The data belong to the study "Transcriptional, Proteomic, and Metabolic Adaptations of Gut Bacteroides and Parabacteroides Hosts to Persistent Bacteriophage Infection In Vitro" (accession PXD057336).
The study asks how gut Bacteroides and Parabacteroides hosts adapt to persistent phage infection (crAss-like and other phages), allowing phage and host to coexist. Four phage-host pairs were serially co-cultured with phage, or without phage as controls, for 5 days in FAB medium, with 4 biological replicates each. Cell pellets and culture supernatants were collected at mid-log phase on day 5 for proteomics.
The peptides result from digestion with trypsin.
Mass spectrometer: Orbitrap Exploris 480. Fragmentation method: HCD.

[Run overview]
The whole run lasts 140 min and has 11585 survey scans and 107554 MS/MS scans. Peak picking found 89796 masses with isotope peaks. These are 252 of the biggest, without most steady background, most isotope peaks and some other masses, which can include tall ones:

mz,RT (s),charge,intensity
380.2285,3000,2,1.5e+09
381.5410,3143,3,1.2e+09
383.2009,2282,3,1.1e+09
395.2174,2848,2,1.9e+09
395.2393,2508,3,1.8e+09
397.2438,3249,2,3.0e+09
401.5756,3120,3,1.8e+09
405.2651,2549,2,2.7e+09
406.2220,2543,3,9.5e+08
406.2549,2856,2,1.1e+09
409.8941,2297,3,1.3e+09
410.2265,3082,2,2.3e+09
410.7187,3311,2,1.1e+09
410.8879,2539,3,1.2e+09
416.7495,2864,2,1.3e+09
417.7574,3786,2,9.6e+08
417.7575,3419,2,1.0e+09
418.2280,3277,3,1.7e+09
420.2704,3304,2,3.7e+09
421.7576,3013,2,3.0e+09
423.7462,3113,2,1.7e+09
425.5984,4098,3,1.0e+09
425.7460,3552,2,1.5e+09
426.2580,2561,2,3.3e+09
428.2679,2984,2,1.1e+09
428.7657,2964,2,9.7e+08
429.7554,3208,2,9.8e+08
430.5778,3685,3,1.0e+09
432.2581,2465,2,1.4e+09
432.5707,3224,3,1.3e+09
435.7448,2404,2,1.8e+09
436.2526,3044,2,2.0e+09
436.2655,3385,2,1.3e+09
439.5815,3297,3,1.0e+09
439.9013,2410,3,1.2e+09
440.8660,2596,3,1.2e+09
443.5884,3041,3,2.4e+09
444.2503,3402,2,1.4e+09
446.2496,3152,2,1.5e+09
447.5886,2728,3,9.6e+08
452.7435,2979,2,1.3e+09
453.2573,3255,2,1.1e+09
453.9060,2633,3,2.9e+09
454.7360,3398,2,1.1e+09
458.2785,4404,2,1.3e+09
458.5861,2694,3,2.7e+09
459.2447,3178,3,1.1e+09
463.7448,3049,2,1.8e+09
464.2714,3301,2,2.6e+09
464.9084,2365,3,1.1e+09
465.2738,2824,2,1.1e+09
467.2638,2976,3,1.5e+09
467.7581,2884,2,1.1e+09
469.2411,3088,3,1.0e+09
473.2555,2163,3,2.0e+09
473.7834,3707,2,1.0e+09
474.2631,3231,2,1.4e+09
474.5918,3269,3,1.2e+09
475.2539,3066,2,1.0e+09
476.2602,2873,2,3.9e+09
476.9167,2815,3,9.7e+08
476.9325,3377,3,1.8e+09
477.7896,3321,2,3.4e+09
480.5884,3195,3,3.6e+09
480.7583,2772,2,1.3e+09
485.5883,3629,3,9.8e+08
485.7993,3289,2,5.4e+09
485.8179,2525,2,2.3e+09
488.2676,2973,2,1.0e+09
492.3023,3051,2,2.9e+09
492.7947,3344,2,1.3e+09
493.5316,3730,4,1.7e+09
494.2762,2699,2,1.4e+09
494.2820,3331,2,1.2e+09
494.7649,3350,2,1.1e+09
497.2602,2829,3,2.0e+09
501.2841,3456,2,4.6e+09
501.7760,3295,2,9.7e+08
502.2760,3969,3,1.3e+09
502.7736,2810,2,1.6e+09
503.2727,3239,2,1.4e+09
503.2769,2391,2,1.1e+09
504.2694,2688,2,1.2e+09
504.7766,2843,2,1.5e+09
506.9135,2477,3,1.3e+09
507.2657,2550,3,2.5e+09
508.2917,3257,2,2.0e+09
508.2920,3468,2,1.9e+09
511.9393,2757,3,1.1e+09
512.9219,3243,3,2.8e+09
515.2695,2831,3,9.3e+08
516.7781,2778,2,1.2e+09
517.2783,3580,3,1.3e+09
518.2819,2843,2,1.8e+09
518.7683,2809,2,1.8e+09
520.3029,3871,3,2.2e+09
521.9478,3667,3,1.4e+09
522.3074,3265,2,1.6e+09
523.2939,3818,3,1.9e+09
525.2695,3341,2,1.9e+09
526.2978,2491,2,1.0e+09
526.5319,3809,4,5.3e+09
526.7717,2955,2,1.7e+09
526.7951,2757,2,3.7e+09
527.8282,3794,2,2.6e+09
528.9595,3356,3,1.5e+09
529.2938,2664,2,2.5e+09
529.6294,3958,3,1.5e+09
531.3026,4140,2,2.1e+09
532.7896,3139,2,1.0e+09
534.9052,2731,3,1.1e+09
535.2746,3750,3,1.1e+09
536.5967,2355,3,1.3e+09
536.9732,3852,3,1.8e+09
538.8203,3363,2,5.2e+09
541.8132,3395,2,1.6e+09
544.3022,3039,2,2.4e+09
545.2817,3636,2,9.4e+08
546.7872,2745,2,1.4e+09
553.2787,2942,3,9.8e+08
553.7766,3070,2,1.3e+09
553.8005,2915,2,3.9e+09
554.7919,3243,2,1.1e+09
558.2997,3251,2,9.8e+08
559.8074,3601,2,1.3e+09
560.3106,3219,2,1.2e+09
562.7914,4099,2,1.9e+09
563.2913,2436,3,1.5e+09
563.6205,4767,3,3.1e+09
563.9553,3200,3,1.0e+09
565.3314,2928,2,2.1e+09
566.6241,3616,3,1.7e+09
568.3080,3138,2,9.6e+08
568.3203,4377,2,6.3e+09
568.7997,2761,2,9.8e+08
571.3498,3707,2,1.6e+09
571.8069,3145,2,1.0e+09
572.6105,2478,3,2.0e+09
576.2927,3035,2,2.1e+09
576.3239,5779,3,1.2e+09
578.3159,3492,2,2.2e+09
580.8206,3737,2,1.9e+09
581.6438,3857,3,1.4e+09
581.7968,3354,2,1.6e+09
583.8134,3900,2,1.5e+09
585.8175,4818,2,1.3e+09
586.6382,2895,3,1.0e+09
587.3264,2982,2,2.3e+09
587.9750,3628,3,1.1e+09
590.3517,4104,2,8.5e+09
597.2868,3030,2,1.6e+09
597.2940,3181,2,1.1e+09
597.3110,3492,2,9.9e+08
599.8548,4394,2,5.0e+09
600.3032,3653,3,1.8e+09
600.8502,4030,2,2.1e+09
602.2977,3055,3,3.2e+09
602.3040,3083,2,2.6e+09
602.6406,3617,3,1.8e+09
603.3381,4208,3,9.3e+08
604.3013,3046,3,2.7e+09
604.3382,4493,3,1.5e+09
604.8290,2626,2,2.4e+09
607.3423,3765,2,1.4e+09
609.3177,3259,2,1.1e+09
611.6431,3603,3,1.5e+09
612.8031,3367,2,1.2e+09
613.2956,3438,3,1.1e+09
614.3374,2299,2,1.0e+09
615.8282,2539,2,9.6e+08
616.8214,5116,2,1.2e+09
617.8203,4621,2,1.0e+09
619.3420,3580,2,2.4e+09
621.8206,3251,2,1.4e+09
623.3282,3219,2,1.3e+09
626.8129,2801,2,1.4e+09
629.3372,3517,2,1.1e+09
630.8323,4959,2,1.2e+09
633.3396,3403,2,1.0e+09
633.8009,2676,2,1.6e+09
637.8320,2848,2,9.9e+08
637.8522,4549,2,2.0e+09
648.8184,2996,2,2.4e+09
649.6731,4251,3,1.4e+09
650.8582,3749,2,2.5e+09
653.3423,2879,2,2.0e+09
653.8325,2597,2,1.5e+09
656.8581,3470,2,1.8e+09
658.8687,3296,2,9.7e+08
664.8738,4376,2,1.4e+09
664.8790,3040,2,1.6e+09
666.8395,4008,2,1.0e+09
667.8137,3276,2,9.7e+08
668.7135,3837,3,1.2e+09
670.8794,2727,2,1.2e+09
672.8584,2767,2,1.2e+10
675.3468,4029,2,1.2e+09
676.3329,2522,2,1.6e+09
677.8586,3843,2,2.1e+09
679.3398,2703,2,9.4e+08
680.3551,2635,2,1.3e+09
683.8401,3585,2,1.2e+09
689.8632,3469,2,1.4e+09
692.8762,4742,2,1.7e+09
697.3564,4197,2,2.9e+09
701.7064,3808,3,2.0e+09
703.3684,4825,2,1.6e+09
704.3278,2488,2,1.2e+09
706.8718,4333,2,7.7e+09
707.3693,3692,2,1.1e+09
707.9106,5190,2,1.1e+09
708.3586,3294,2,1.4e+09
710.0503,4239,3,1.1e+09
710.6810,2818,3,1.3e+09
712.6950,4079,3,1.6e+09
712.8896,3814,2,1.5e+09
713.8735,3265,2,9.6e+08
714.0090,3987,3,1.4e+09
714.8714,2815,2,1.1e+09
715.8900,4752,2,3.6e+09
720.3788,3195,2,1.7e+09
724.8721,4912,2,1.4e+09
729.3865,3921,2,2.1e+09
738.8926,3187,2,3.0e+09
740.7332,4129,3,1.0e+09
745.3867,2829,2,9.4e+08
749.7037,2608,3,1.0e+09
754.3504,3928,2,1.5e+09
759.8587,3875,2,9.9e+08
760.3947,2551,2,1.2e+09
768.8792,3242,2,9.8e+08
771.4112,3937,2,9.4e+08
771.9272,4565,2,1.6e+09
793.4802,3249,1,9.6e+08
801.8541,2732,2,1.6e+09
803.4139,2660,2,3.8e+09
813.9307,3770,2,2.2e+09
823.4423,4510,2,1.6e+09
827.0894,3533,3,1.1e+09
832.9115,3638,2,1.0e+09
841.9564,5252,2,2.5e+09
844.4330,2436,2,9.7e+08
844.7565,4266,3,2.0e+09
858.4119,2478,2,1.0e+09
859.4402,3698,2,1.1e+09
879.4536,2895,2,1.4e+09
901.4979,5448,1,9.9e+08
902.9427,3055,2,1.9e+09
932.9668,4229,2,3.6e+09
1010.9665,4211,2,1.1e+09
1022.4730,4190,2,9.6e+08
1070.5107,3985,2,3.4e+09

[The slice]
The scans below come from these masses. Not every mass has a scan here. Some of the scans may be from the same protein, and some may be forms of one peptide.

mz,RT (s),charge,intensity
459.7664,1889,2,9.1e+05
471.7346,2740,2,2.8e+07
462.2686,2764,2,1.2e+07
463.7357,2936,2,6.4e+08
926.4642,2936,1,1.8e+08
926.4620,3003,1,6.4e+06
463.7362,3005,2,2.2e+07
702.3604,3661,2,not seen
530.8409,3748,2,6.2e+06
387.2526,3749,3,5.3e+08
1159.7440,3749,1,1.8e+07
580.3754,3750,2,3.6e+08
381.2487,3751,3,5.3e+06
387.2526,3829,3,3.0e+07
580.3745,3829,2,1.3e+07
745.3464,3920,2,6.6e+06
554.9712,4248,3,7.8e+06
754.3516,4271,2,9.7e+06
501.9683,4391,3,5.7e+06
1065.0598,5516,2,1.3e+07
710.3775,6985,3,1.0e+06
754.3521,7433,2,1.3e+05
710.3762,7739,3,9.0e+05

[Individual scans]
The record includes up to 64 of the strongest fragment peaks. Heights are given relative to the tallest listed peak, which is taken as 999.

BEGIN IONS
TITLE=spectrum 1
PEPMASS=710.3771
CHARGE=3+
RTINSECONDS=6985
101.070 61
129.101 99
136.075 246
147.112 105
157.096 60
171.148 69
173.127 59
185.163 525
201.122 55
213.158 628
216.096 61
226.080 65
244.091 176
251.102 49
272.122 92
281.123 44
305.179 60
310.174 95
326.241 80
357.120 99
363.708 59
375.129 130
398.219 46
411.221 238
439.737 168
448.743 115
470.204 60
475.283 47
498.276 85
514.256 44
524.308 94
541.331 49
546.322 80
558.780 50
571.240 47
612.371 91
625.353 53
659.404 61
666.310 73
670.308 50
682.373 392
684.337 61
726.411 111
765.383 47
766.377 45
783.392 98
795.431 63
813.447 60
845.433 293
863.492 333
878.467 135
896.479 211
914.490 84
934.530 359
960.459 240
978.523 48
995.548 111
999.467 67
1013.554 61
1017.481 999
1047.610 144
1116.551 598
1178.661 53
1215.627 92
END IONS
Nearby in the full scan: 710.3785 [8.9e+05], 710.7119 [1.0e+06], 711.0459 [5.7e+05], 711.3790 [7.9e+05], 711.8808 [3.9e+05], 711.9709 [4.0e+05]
Putative peptide: IVISQANSTVVGDYGTITYK - 0.99
Peak identities: y(1) +K at 147.112; y(2) +Y at 310.174; y(3) +T at 411.221; y(4) +I at 524.308; y(5) +T at 625.353; y(6) +G at 682.373; y(7) +Y at 845.433; y(8) +D at 960.459; y(9) +G at 1017.481; y(10) +V at 1116.551; y(10)++ at 558.780; y(11) +V at 1215.627; b(2) +IV at 213.158; b(3) +I at 326.241; b(5) +SQ at 541.331; b(6) +A at 612.371; b(7) +N at 726.411; b(8) +S at 813.447; b(9) +T at 914.490; b(10) +V at 1013.554; y(1)-H2O at 129.101; y(9)-H2O at 999.467; b(8)-H2O at 795.431; b(9)-H2O at 896.479; b(10)-H2O at 995.548; a(2) at 185.163; VG internal at 157.096; IS-CO internal at 173.127; IS internal at 201.122; SQ internal at 216.096; VGD internal at 272.122; immonium Q at 101.070; immonium Y at 136.075

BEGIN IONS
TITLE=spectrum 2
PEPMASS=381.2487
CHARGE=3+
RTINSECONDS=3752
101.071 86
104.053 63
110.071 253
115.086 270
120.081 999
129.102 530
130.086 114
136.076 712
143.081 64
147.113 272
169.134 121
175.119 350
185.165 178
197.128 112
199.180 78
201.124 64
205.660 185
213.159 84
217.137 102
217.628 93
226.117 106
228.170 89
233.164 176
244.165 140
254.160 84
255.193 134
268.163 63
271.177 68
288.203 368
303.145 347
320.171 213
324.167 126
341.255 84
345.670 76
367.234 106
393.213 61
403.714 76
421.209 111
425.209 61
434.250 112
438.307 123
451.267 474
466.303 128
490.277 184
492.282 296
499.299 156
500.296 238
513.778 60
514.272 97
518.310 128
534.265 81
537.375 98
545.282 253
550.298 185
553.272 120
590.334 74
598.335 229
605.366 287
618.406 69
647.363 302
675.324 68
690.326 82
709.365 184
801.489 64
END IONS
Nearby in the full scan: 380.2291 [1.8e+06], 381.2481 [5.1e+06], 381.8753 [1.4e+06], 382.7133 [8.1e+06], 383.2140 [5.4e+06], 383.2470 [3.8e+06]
Putative peptide: VKIPVIVT[-18.0106]YK - 0.85; alternatively something unlisted - 0.15
Peak identities: y(1) +K at 147.113; y(3) +T[-18.0106]Y at 393.213; y(4) +V at 492.282; y(5) +I at 605.366; y(7) +PV at 801.489; b(2) +VK at 228.170; b(3) +I at 341.255; b(4) +P at 438.307; b(5) +V at 537.375; y(1)-H2O at 129.102; y(1)-NH3 at 130.086; immonium Y at 136.076

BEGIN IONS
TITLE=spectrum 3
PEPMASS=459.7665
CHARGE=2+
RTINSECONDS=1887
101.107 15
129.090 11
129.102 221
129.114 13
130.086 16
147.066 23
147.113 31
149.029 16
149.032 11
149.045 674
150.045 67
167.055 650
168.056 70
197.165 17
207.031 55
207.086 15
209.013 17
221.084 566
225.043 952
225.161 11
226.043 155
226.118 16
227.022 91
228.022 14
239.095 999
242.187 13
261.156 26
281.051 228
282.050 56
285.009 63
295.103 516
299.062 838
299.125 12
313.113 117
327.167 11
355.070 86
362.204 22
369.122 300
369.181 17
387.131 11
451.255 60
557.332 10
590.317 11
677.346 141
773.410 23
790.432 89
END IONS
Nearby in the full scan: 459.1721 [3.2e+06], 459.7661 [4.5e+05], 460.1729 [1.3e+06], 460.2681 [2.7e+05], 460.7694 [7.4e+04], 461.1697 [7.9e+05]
Putative peptide: KLSEVTNK - 0.90
Peak identities: y(1) +K at 147.113; y(2) +N at 261.156; y(3) +T at 362.204; y(5) +EV at 590.317; y(6) +S at 677.346; y(7) +L at 790.432; b(2) +KL at 242.187; b(5) +SEV at 557.332; y(1)-H2O at 129.102; y(1)-NH3 at 130.086; y(7)-NH3 at 773.410; b(2)-NH3 at 225.161; a(1) at 101.107; prec-NH3++ at 451.255

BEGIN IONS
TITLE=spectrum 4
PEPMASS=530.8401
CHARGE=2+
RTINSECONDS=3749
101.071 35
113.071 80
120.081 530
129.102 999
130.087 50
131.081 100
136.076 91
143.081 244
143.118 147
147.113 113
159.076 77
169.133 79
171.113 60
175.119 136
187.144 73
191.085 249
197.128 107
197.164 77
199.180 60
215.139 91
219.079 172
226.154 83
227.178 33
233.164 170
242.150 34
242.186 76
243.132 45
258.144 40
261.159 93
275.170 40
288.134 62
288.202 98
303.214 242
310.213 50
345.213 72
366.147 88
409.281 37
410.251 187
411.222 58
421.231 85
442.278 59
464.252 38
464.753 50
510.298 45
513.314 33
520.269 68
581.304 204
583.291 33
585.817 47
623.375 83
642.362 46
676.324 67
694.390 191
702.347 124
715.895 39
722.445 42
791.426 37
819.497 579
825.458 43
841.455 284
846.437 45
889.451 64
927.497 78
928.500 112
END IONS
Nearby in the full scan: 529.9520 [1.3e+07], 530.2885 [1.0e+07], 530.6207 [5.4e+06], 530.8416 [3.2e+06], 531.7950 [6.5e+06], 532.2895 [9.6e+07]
Putative peptide: KIPVIVTYK - 0.99
Peak identities: y(1) +K at 147.113; y(3) +TY at 411.222; y(4) +V at 510.298; y(5) +I at 623.375; y(6) +V at 722.445; y(7) +P at 819.497; y(7)++ at 410.251; b(2) +KI at 242.186; y(1)-H2O at 129.102; y(1)-NH3 at 130.087; immonium Y at 136.076

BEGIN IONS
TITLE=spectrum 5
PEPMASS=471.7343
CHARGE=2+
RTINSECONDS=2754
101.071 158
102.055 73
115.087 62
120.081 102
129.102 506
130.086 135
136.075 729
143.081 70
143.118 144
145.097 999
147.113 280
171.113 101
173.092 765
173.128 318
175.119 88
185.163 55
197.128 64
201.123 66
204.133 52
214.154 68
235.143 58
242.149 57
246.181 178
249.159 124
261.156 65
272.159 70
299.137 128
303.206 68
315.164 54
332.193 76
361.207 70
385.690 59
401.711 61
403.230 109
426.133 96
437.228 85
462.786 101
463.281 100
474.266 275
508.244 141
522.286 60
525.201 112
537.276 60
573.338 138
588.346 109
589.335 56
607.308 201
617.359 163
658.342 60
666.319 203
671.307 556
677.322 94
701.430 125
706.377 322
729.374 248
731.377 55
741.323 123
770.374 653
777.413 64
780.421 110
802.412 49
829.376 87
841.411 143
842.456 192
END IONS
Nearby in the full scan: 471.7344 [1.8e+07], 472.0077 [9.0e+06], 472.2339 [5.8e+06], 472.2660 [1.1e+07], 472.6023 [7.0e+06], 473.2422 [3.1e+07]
Putative peptide: TAVYM[+15.9949]DVK - 0.99
Peak identities: y(1) +K at 147.113; y(2) +V at 246.181; y(3) +D at 361.207; y(4) +M[+15.9949] at 508.244; y(5) +Y at 671.307; y(6) +V at 770.374; y(6)++ at 385.690; y(7) +A at 841.411; b(2) +TA at 173.092; b(3) +V at 272.159; y(1)-H2O at 129.102; y(1)-NH3 at 130.086; y(5)-CH4SO at 607.308; y(6)-CH4SO at 706.377; y(7)-CH4SO at 777.413; a(2) at 145.097; AV-CO internal at 143.118; AV internal at 171.113; YM[+15.9949]D internal at 426.133; VYM[+15.9949]D internal at 525.201; immonium Y at 136.075
Likely interfering peptide: LKAESEALVAAANK, 3+, precursor 472.27. Ions: y(2) at 261.156; y(3) at 332.193; y(4) at 403.230; y(5) at 474.266; y(6) at 573.338; b(6) at 658.342; b(7) at 729.374; b(8) at 842.456

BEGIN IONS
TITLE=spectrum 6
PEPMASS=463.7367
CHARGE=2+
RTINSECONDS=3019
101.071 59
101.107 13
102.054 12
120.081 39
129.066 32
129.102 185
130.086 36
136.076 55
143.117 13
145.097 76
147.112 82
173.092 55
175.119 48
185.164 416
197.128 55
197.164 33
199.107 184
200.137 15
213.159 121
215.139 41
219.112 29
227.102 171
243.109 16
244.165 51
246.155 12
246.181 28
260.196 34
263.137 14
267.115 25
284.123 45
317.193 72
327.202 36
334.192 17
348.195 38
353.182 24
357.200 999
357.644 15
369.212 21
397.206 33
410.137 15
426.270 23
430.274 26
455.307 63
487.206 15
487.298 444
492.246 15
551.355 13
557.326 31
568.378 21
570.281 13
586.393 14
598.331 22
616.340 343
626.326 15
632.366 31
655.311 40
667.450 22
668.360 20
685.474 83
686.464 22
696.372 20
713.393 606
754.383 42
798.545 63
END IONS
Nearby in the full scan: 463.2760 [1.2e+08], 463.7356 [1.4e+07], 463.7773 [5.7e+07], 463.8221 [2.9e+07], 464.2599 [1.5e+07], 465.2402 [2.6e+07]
Relative to scan 5, this peptide measures about 16.00 Da lighter. Recurring here: that scan's b(2), y(1) and y(2). Shifted by that mass: that scan's y(4) to 492.246, y(5) to 655.311, y(6) to 754.383.
Putative peptide: TAVYMDVK - 0.90
Peak identities: y(1) +K at 147.112; y(2) +V at 246.181; y(4) +MD at 492.246; y(5) +Y at 655.311; y(6) +V at 754.383; b(2) +TA at 173.092; y(1)-H2O at 129.102; y(1)-NH3 at 130.086; a(2) at 145.097; a(3) at 244.165; immonium K at 101.107; immonium Y at 136.076
Likely interfering peptide: LVPEGIAAR, 2+, precursor 463.28. Ions: y(1) at 175.119; b(2) at 213.159; y(2) at 246.155; y(3) at 317.193; y(4) at 430.274; y(5) at 487.298; y(6) at 616.340; y(7) at 713.393

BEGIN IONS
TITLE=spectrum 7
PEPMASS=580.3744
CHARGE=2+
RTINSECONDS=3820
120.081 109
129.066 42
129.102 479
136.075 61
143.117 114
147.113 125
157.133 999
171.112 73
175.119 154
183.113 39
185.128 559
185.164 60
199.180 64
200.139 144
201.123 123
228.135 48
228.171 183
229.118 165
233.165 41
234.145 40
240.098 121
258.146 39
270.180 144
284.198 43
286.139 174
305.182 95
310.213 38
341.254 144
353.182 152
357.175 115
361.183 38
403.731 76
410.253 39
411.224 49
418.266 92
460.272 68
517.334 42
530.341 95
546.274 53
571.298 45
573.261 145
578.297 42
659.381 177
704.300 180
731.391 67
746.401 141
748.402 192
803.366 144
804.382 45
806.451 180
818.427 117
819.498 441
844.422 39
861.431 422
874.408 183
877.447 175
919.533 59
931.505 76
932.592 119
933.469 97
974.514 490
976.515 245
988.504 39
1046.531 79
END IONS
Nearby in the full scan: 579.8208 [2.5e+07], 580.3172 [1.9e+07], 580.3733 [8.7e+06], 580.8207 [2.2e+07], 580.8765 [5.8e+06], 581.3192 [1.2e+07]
Against scan 2, this peptide measures about 18.01 Da heavier. Shared peaks include scan 2's b(2), b(3) and y(1). Shifted by that mass: scan 2's y(3) to 411.224, y(7) to 819.498.
Putative peptide: VKIPVIVTYK - 0.90
Peak identities: y(1) +K at 147.113; y(3) +TY at 411.224; y(7) at 819.498; y(7)++ at 410.253; b(2) +VK at 228.171; b(3) +I at 341.254; y(1)-H2O at 129.102; immonium Y at 136.075
Likely interfering peptide: DGIAVMPDADR, 2+, precursor 580.27. Ions: y(1) at 175.119; b(3) at 286.139; b(4) at 357.175; y(3) at 361.183; y(5) at 573.261; y(6) at 704.300; y(8) at 874.408

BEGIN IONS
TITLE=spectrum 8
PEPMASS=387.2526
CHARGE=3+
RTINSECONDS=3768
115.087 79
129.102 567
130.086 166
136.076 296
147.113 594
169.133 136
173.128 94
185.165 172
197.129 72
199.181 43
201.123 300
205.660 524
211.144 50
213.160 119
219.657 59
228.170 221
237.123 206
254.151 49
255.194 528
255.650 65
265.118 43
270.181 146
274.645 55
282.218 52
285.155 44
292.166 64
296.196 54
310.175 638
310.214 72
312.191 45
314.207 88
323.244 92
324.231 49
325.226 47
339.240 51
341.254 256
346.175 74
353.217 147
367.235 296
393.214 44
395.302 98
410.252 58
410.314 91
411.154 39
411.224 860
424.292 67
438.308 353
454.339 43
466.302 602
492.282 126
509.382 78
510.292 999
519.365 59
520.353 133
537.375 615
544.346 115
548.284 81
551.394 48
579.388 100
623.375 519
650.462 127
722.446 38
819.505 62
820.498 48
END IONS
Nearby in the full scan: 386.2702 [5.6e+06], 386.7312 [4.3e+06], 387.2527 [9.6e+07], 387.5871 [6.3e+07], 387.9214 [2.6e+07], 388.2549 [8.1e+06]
Same neutral mass as scan 7, at another charge. The peaks in common include that scan's b(2), b(3), y(1), y(3) and y(7)++.
Putative peptide: VKIPVIVTYK - 0.99
Peak identities: y(1) +K at 147.113; y(2) +Y at 310.175; y(3) +T at 411.224; y(4) +V at 510.292; y(4)++ at 255.650; y(5) +I at 623.375; y(5)++ at 312.191; y(6) +V at 722.446; y(7)++ +P at 410.252; b(2) +VK at 228.170; b(3) +I at 341.254; b(4) +P at 438.308; b(4)++ at 219.657; b(5) +V at 537.375; b(6) +I at 650.462; y(1)-H2O at 129.102; y(1)-NH3 at 130.086; y(2)-H2O at 292.166; y(3)-H2O at 393.214; y(4)-H2O at 492.282; b(2)-NH3 at 211.144; b(3)-H2O at 323.244; b(3)-NH3 at 324.231; b(5)-H2O at 519.365; b(5)-NH3 at 520.353; a(4) at 410.314; a(5) at 509.382; PV-CO internal at 169.133; VT-CO internal at 173.128; VI-CO internal at 185.165; PV internal at 197.129; VT internal at 201.123; VI internal at 213.160; TY-CO internal at 237.123; TY internal at 265.118; IVT-H2O internal at 296.196; IPV internal at 310.214; IVT internal at 314.207; KIP internal at 339.240; immonium Y at 136.076

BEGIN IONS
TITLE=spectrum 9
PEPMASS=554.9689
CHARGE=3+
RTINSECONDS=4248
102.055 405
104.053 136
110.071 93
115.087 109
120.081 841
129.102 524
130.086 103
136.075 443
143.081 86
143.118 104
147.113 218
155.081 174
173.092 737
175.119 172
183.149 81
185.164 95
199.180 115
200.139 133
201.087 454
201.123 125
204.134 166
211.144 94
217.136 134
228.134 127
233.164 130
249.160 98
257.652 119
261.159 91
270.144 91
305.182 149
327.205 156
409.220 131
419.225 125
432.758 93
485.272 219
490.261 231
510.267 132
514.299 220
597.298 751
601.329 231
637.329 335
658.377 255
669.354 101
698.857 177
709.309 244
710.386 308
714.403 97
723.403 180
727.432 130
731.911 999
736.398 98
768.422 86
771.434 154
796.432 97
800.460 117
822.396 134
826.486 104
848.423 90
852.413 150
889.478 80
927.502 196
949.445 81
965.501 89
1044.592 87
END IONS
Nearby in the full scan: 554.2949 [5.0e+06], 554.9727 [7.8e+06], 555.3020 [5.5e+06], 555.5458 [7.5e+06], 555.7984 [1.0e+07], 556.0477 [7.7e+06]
Putative peptide: AEFLRPVNVFANTGK - 0.99
Peak identities: y(1) +K at 147.113; y(2) +G at 204.134; y(3) +T at 305.182; y(4) +N at 419.225; y(5) +A at 490.261; y(6) +F at 637.329; y(7) +V at 736.398; y(12)++ at 658.377; y(13)++ +F at 731.911; y(14)++ +E at 796.432; b(2) +AE at 201.087; b(8) at 927.502; y(1)-H2O at 129.102; y(1)-NH3 at 130.086; y(13)-NH3++ at 723.403; a(2) at 173.092; FL-CO internal at 233.164; FL internal at 261.159; immonium E at 102.055; immonium F at 120.081

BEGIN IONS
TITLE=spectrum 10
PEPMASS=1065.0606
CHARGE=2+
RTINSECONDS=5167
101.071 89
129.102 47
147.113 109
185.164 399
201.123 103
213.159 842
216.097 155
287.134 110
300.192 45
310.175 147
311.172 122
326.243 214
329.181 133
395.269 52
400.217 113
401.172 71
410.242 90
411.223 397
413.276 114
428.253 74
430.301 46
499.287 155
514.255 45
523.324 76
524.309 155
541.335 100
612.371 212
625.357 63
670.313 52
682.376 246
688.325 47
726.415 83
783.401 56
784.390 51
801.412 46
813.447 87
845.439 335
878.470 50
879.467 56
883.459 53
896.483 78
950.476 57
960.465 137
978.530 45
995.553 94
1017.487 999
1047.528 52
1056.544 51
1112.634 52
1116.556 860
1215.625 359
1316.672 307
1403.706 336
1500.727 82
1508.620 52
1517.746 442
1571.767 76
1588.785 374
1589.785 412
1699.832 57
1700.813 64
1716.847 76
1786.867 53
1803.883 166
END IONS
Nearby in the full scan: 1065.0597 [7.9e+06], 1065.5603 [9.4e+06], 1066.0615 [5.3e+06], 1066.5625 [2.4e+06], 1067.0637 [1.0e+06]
Same neutral mass as scan 1, at another charge, but 30 min earlier. Recurring here: that scan's y(4), y(5), y(6), y(7), y(8), y(9), y(10) and y(11).
Putative peptide: IVISQANSTVVGDYGTITYK - 0.99
Peak identities: y(1) +K at 147.113; y(2) +Y at 310.175; y(3) +T at 411.223; y(4) +I at 524.309; y(5) +T at 625.357; y(6) +G at 682.376; y(7) +Y at 845.439; y(8) +D at 960.465; y(9) +G at 1017.487; y(10) +V at 1116.556; y(11) +V at 1215.625; y(12) +T at 1316.672; y(13) +S at 1403.706; y(14) +N at 1517.746; y(15) +A at 1588.785; y(16) +Q at 1716.847; y(17) +S at 1803.883; b(2) +IV at 213.159; b(3) +I at 326.243; b(4) +S at 413.276; b(5) +Q at 541.335; b(6) +A at 612.371; b(7) +N at 726.415; b(8) +S at 813.447; b(11) +TVV at 1112.634; y(1)-H2O at 129.102; y(14)-NH3 at 1500.727; y(15)-NH3 at 1571.767; y(18)-NH3++ at 950.476; b(4)-H2O at 395.269; b(5)-H2O at 523.324; b(9)-H2O at 896.483; b(10)-H2O at 995.553; a(2) at 185.164; prec-NH3++ at 1056.544; IS internal at 201.123; SQ internal at 216.097; SQA internal at 287.134; VIS internal at 300.192; ISQ-H2O internal at 311.172; ISQ internal at 329.181; ISQA internal at 400.217; VISQ internal at 428.253; immonium Q at 101.071; y(15) M+1 at 1589.785

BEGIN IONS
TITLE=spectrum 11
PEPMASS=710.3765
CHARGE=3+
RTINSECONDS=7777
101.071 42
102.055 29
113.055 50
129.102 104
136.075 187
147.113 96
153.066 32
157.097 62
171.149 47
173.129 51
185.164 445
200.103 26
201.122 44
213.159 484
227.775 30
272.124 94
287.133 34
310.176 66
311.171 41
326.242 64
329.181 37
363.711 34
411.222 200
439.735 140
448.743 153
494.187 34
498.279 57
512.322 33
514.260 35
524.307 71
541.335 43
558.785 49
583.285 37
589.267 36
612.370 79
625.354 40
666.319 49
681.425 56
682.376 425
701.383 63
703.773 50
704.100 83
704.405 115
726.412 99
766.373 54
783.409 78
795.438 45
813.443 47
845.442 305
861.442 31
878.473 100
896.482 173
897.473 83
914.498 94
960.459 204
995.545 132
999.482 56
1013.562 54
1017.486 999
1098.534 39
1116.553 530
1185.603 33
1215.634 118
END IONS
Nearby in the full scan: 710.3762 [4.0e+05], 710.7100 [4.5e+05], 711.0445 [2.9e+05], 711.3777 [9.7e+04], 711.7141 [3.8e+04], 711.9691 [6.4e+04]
The same neutral mass as scan 10, at another charge, but 43 min later. Recurring here: that scan's y(4), y(5), y(6), y(7), y(8), y(9), y(10) and y(11).
Putative peptide: IVISQANSTVVGDYGTITYK - 0.99
Peak identities: y(1) +K at 147.113; y(2) +Y at 310.176; y(3) +T at 411.222; y(4) +I at 524.307; y(5) +T at 625.354; y(6) +G at 682.376; y(7) +Y at 845.442; y(8) +D at 960.459; y(9) +G at 1017.486; y(10) +V at 1116.553; y(10)++ at 558.785; y(11) +V at 1215.634; b(2) +IV at 213.159; b(3) +I at 326.242; b(5) +SQ at 541.335; b(6) +A at 612.370; b(7) +N at 726.412; b(8) +S at 813.443; b(9) +T at 914.498; b(10) +V at 1013.562; y(1)-H2O at 129.102; y(9)-H2O at 999.482; y(10)-H2O at 1098.534; b(8)-H2O at 795.438; b(9)-H2O at 896.482; b(9)-NH3 at 897.473; b(10)-H2O at 995.545; a(2) at 185.164; VG internal at 157.097; IS-CO internal at 173.129; QA internal at 200.103; IS internal at 201.122; VGD internal at 272.124; SQA internal at 287.133; ISQ-H2O internal at 311.171; ISQ internal at 329.181; immonium Q at 101.071; immonium Y at 136.075

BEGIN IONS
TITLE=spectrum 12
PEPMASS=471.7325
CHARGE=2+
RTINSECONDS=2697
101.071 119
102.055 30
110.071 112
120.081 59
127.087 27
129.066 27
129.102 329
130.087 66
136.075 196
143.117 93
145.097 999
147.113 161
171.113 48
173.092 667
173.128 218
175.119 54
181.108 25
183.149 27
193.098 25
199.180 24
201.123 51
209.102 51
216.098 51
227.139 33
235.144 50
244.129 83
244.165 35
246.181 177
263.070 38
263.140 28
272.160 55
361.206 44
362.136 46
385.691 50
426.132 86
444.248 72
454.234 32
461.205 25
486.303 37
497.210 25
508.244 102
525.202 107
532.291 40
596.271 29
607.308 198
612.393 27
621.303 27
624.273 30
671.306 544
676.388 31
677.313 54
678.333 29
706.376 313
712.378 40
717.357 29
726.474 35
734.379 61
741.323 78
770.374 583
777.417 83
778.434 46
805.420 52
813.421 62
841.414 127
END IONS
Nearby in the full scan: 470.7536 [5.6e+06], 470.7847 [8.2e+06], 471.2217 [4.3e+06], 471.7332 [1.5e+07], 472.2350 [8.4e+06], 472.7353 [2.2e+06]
The same precursor as scan 5. Shared peaks include that scan's y(1), y(2), y(3), y(4), y(5), y(6), y(6)++ and y(7).
Putative peptide: TAVYM[+15.9949]DVK - 0.99
Peak identities: y(1) +K at 147.113; y(2) +V at 246.181; y(3) +D at 361.206; y(4) +M[+15.9949] at 508.244; y(5) +Y at 671.306; y(6) +V at 770.374; y(6)++ at 385.691; y(7) +A at 841.414; b(2) +TA at 173.092; b(3) +V at 272.160; y(1)-H2O at 129.102; y(1)-NH3 at 130.087; y(4)-CH4SO at 444.248; y(5)-CH4SO at 607.308; y(6)-CH4SO at 706.376; y(7)-CH4SO at 777.417; a(2) at 145.097; a(3) at 244.165; AV-CO internal at 143.117; AV internal at 171.113; VY-CO internal at 235.144; M[+15.9949]D internal at 263.070; VY internal at 263.140; M[+15.9949]DV internal at 362.136; YM[+15.9949]D internal at 426.132; VYM[+15.9949]D internal at 525.202; immonium Y at 136.075

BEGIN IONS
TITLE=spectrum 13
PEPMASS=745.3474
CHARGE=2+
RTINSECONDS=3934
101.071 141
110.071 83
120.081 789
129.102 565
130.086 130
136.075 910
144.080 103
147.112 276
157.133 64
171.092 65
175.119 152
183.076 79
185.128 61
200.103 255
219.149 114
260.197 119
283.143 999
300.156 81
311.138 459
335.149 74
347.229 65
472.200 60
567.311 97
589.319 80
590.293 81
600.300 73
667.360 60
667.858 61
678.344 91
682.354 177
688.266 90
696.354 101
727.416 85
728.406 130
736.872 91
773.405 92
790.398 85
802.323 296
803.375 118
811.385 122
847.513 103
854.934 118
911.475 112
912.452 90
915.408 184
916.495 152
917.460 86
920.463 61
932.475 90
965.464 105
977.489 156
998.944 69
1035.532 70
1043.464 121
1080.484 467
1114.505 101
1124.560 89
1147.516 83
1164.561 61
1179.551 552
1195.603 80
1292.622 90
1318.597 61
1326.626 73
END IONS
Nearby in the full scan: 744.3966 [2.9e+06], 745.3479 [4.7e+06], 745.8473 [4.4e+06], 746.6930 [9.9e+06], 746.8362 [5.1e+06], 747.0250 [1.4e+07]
Putative peptide: YFVDAT[-18.0106]DEGYTVK - 0.70; alternatively YFVD[-18.0106]ATDEGYTVK - 0.15; alternatively something unlisted - 0.15
Peak identities for the first candidate: y(1) +K at 147.112; y(3) +TV at 347.229; y(5) +GY at 567.311; y(6) +E at 696.354; y(7) +D at 811.385; y(9) +AT[-18.0106] at 965.464; y(10) +D at 1080.484; y(11) +V at 1179.551; y(12) +F at 1326.626; b(2) +YF at 311.138; y(1)-H2O at 129.102; y(1)-NH3 at 130.086; y(6)-H2O at 678.344; a(2) at 283.143; immonium F at 120.081; immonium Y at 136.075

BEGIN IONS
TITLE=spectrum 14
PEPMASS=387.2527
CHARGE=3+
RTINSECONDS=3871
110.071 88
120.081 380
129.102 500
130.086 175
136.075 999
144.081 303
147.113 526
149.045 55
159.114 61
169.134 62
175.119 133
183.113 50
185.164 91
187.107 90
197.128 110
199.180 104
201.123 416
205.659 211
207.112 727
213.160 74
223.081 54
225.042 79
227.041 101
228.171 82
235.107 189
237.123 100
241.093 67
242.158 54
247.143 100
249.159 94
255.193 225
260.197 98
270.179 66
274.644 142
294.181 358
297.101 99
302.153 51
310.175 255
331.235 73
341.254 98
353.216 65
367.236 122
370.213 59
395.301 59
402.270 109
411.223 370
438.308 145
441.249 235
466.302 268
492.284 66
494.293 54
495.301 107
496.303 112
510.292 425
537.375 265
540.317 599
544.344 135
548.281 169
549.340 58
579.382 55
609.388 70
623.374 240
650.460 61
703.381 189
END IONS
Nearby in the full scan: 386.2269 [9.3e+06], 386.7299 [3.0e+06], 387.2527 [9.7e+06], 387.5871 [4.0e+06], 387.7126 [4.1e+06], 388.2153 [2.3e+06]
The same precursor as scan 8, but 2 min later. Shared peaks include that scan's b(4), b(5), b(6), y(1), y(2), y(3), y(4) and y(5).
Putative peptide: VKIPVIVTYK - 0.99
Peak identities: y(1) +K at 147.113; y(2) +Y at 310.175; y(3) +T at 411.223; y(4) +V at 510.292; y(5) +I at 623.374; b(2) +VK at 228.171; b(3) +I at 341.254; b(4) +P at 438.308; b(5) +V at 537.375; b(6) +I at 650.460; y(1)-H2O at 129.102; y(1)-NH3 at 130.086; y(4)-H2O at 492.284; y(6)-NH3++ at 353.216; immonium Y at 136.075

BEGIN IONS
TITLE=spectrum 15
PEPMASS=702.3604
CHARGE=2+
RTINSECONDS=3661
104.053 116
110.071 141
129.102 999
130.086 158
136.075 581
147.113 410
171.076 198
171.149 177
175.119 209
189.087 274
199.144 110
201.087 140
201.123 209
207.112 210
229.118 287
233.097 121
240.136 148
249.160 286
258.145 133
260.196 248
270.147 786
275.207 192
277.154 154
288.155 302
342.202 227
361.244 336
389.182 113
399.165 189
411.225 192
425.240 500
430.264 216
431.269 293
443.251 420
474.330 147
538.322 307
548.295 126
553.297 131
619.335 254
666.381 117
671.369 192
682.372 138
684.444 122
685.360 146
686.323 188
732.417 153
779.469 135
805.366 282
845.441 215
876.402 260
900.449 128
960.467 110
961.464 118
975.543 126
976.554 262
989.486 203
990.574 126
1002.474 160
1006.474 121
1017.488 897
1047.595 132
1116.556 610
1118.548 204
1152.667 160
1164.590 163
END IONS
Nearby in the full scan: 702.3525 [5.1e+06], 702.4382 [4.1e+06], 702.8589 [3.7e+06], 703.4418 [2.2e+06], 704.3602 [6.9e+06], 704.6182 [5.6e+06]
Against scan 10, this peptide measures about 725.40 Da lighter. The peaks in common include that scan's y(1), y(3), y(6), y(7), y(8), y(9) and y(10).
Putative peptide: STVVGDYGTITYK - 0.99
Peak identities: y(1) +K at 147.113; y(3) +TY at 411.225; y(6) +GTI at 682.372; y(7) +Y at 845.441; y(8) +D at 960.467; y(9) +G at 1017.488; y(10) +V at 1116.556; b(2) +ST at 189.087; b(3) +V at 288.155; y(1)-H2O at 129.102; y(1)-NH3 at 130.086; b(2)-H2O at 171.076; b(3)-H2O at 270.147; immonium Y at 136.075; y(8) M+1 at 961.464

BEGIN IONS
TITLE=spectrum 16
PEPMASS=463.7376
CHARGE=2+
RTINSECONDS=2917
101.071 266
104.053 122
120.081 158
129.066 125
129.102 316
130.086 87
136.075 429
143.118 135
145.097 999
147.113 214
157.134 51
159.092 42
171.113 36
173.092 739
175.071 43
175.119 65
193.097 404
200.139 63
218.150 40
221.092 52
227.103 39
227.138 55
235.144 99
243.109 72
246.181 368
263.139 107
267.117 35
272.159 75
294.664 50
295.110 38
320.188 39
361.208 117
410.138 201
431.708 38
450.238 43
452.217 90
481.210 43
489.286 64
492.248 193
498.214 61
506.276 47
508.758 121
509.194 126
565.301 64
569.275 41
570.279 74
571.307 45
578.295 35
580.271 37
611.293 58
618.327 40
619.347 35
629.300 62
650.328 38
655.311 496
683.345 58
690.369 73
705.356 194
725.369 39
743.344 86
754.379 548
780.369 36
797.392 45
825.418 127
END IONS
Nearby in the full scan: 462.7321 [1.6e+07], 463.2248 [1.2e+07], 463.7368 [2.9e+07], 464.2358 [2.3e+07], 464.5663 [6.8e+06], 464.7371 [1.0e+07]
Same precursor as scan 6, but 2 min earlier. The peaks in common include that scan's b(2), y(1), y(2), y(4), y(5) and y(6).
Putative peptide: TAVYMDVK - 0.99
Peak identities: y(1) +K at 147.113; y(2) +V at 246.181; y(3) +D at 361.208; y(4) +M at 492.248; y(5) +Y at 655.311; y(6) +V at 754.379; y(7) +A at 825.418; b(2) +TA at 173.092; b(3) +V at 272.159; y(1)-H2O at 129.102; y(1)-NH3 at 130.086; a(2) at 145.097; AV-CO internal at 143.118; AV internal at 171.113; VY-CO internal at 235.144; VY internal at 263.139; YM-CO internal at 267.117; YM internal at 295.110; YMD internal at 410.138; immonium M at 104.053; immonium Y at 136.075

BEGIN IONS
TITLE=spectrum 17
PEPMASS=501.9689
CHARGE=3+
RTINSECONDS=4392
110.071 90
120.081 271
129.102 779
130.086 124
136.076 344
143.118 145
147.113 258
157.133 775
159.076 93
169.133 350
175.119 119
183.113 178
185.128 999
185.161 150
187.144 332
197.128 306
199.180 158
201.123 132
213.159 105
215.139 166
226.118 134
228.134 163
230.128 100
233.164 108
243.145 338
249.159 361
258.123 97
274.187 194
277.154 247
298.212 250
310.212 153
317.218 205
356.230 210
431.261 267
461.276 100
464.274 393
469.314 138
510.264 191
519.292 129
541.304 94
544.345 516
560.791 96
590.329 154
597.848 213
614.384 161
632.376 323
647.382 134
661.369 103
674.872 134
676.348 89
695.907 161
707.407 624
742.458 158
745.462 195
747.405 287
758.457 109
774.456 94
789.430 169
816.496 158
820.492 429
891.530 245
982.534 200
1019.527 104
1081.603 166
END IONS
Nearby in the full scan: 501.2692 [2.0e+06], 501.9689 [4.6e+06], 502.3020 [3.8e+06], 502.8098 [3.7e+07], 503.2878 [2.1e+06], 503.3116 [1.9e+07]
Putative peptide: IPVIVTYKWGTVK - 0.90
Peak identities: y(1) +K at 147.113; y(5) at 590.329; y(8) +TYK at 982.534; y(9) +V at 1081.603; y(9)++ at 541.304; y(10)++ +I at 597.848; y(11)++ +V at 647.382; y(12)++ +P at 695.907; y(12)+++ at 464.274; b(3) +IPV at 310.212; y(1)-H2O at 129.102; y(1)-NH3 at 130.086; immonium Y at 136.076
Likely interfering peptide: LALYINKLG, 2+, precursor 502.81. Ions: b(2) at 185.128; b(3) at 298.212; y(3) at 317.218; y(4) at 431.261; b(4) at 461.276; y(5) at 544.345; y(6) at 707.407; b(7) at 816.496; y(7) at 820.492; y(8) at 891.530

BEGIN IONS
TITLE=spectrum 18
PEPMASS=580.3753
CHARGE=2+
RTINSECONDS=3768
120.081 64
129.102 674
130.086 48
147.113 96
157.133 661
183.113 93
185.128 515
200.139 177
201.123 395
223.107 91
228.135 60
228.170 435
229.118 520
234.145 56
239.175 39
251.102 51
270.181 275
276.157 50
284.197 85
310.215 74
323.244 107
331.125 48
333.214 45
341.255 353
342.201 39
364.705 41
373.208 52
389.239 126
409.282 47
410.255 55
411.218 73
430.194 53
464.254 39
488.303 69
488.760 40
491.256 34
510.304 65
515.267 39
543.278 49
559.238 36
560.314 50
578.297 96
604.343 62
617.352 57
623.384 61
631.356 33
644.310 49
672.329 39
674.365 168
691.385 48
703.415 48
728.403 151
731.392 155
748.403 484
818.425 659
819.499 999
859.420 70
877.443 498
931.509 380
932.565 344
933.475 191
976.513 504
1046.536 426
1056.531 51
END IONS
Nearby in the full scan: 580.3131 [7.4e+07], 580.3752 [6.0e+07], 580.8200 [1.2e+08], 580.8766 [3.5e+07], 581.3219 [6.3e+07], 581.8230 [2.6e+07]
The same neutral mass as scan 8, at another charge and at about the same time. Recurring here: scan 8's b(2), b(3), y(1), y(3), y(5) and y(7)++.
Putative peptide: VKIPVIVTYK - 0.99
Peak identities: y(1) +K at 147.113; y(3) +TY at 411.218; y(5) +IV at 623.384; y(7) +PV at 819.499; y(7)++ at 410.255; y(8) +I at 932.565; b(2) +VK at 228.170; b(3) +I at 341.255; y(1)-H2O at 129.102; y(1)-NH3 at 130.086; b(3)-H2O at 323.244; IPV internal at 310.215; PVIV internal at 409.282
Likely interfering peptide: IDISNEVLEK, 2+, precursor 580.31. Ions: b(2) at 229.118; y(2) at 276.157; b(3) at 342.201; y(3) at 389.239; b(5) at 543.278; y(5) at 617.352; y(6) at 731.392; y(7) at 818.425; y(8) at 931.509; y(9) at 1046.536

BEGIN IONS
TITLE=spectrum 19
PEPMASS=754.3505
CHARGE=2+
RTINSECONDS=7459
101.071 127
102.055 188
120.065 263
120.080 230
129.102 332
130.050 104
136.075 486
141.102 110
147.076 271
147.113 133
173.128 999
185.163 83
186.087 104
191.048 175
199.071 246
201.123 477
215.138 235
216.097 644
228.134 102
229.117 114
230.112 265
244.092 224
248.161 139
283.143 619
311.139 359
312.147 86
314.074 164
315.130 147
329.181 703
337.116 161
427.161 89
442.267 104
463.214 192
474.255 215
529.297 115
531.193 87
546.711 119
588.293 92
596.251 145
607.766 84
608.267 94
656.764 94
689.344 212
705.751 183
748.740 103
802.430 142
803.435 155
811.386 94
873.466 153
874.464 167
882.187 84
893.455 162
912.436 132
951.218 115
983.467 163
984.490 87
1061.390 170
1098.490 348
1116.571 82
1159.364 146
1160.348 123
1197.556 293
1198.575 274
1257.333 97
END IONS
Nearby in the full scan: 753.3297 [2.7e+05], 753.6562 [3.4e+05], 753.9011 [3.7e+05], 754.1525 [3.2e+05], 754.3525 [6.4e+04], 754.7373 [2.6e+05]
Putative peptide: YFVDATDEGYTVK - 0.99
Peak identities: y(1) +K at 147.113; y(7) at 811.386; y(8) +T at 912.436; y(9) +A at 983.467; y(10) +D at 1098.490; y(11) +V at 1197.556; b(2) +YF at 311.139; y(1)-H2O at 129.102; a(2) at 283.143; immonium E at 102.055; immonium F at 120.080; immonium Y at 136.075
Likely interfering peptide: SIANEVKPNFNKAEQLINQALTNPETK, 4+, precursor 753.65. Ions: b(2) at 201.123; y(2) at 248.161; y(4) at 474.255; y(6) at 689.344; y(7) at 802.430; y(8) at 873.466

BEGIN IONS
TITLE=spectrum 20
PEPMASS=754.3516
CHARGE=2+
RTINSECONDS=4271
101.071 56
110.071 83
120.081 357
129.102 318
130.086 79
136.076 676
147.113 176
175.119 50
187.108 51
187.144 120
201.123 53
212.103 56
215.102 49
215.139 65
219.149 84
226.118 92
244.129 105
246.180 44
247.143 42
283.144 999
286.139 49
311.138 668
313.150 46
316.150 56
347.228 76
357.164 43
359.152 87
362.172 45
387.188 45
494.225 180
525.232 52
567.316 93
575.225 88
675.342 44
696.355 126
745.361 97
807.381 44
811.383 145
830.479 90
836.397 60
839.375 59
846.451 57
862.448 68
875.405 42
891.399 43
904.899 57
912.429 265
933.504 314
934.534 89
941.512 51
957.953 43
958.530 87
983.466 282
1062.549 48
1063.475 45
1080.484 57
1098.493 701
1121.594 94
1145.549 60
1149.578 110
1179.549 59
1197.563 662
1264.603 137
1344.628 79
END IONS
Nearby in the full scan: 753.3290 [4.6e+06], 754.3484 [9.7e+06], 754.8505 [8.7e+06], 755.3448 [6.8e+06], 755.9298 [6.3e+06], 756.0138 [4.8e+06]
The same precursor as scan 19, but 53 min earlier. Recurring here: that scan's b(2), y(1), y(7), y(8), y(9), y(10) and y(11).
Putative peptide: YFVDATDEGYTVK - 0.99
Peak identities: y(1) +K at 147.113; y(2) +V at 246.180; y(3) +T at 347.228; y(5) +GY at 567.316; y(6) +E at 696.355; y(7) +D at 811.383; y(8) +T at 912.429; y(9) +A at 983.466; y(10) +D at 1098.493; y(11) +V at 1197.563; y(12) +F at 1344.628; b(2) +YF at 311.138; b(4) +VD at 525.232; y(1)-H2O at 129.102; y(1)-NH3 at 130.086; y(10)-H2O at 1080.484; y(11)-H2O at 1179.549; a(2) at 283.144; VD-CO internal at 187.108; TV internal at 201.123; VD internal at 215.102; FV-CO internal at 219.149; FV internal at 247.143; VDA internal at 286.139; FVD internal at 362.172; VDAT internal at 387.188; immonium F at 120.081; immonium Y at 136.076

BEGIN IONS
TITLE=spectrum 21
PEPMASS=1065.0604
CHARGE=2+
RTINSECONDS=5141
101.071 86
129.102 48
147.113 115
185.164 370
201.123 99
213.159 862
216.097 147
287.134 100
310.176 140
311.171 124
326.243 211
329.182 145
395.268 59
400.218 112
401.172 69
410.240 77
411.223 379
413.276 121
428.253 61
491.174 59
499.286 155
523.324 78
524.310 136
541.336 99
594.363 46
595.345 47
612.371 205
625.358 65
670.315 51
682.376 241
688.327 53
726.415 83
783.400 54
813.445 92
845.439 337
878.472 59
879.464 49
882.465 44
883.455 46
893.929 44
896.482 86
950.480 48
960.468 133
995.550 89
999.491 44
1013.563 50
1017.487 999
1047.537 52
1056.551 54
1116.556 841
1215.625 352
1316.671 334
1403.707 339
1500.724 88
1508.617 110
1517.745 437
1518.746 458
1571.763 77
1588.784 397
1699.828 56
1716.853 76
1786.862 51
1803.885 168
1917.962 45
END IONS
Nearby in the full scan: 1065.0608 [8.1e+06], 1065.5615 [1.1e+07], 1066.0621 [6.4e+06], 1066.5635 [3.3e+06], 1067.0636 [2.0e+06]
Same precursor as scan 10 and at about the same time. The peaks in common include that scan's y(10), y(11), y(12), y(13), y(14), y(15), y(16) and y(17).
Putative peptide: IVISQANSTVVGDYGTITYK - 0.99
Peak identities: y(1) +K at 147.113; y(2) +Y at 310.176; y(3) +T at 411.223; y(4) +I at 524.310; y(5) +T at 625.358; y(6) +G at 682.376; y(7) +Y at 845.439; y(8) +D at 960.468; y(9) +G at 1017.487; y(10) +V at 1116.556; y(11) +V at 1215.625; y(12) +T at 1316.671; y(13) +S at 1403.707; y(14) +N at 1517.745; y(15) +A at 1588.784; y(16) +Q at 1716.853; y(17) +S at 1803.885; b(2) +IV at 213.159; b(3) +I at 326.243; b(4) +S at 413.276; b(5) +Q at 541.336; b(6) +A at 612.371; b(7) +N at 726.415; b(8) +S at 813.445; b(10) +TV at 1013.563; y(1)-H2O at 129.102; y(14)-NH3 at 1500.724; y(15)-NH3 at 1571.763; y(16)-NH3 at 1699.828; y(17)-NH3 at 1786.862; y(17)-NH3++ at 893.929; b(4)-H2O at 395.268; b(5)-H2O at 523.324; b(6)-H2O at 594.363; b(6)-NH3 at 595.345; b(9)-H2O at 896.482; b(10)-H2O at 995.550; a(2) at 185.164; prec-NH3++ at 1056.551; IS internal at 201.123; SQ internal at 216.097; SQA internal at 287.134; ISQ-H2O internal at 311.171; ISQ internal at 329.182; ISQA internal at 400.218; VISQ internal at 428.253; immonium Q at 101.071; y(14) M+1 at 1518.746

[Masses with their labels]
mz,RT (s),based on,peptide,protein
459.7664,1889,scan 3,KLSEVTNK,DUF4988 domain-containing protein (A0A412P9Z9)
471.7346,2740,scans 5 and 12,TAVYM[+15.9949]DVK,DUF4988 domain-containing protein (A0A412P9Z9)
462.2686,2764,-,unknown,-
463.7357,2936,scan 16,TAVYMDVK,DUF4988 domain-containing protein (A0A412P9Z9)
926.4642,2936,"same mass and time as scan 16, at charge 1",TAVYMDVK,DUF4988 domain-containing protein (A0A412P9Z9)
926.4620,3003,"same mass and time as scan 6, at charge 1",TAVYMDVK,DUF4988 domain-containing protein (A0A412P9Z9)
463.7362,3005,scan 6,TAVYMDVK,DUF4988 domain-containing protein (A0A412P9Z9)
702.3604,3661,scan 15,STVVGDYGTITYK,DUF4988 domain-containing protein (A0A412P9Z9)
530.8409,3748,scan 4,KIPVIVTYK,DUF4988 domain-containing protein (A0A412P9Z9)
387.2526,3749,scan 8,VKIPVIVTYK,DUF4988 domain-containing protein (A0A412P9Z9)
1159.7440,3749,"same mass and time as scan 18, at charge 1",VKIPVIVTYK,DUF4988 domain-containing protein (A0A412P9Z9)
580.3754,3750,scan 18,VKIPVIVTYK,DUF4988 domain-containing protein (A0A412P9Z9)
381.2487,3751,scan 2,VKIPVIVT[-18.0106]YK,DUF4988 domain-containing protein (A0A412P9Z9)
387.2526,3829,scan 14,VKIPVIVTYK,DUF4988 domain-containing protein (A0A412P9Z9)
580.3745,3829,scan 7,VKIPVIVTYK,DUF4988 domain-containing protein (A0A412P9Z9)
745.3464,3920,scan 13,YFVDAT[-18.0106]DEGYTVK (site uncertain),DUF4988 domain-containing protein (A0A412P9Z9)
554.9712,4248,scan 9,AEFLRPVNVFANTGK,DUF4988 domain-containing protein (A0A412P9Z9)
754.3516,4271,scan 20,YFVDATDEGYTVK,DUF4988 domain-containing protein (A0A412P9Z9)
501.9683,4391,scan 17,IPVIVTYKWGTVK,DUF4988 domain-containing protein (A0A412P9Z9)
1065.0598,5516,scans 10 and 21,IVISQANSTVVGDYGTITYK,DUF4988 domain-containing protein (A0A412P9Z9)
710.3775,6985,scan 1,IVISQANSTVVGDYGTITYK,DUF4988 domain-containing protein (A0A412P9Z9)
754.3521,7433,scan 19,YFVDATDEGYTVK,DUF4988 domain-containing protein (A0A412P9Z9)
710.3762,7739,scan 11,IVISQANSTVVGDYGTITYK,DUF4988 domain-containing protein (A0A412P9Z9)

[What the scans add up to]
- Scans 1, 2, 3, 4, 5, 6, 7, 8, 9, 10, 11, 12, 13, 14, 15, 16, 17, 18, 19, 20 and 21: 9 peptides of DUF4988 domain-containing protein (DWX27_08200, A0A412P9Z9, Bacteroides intestinalis). These scans cover residues 811-838, 898-925 and 936-958 of its 963 residues.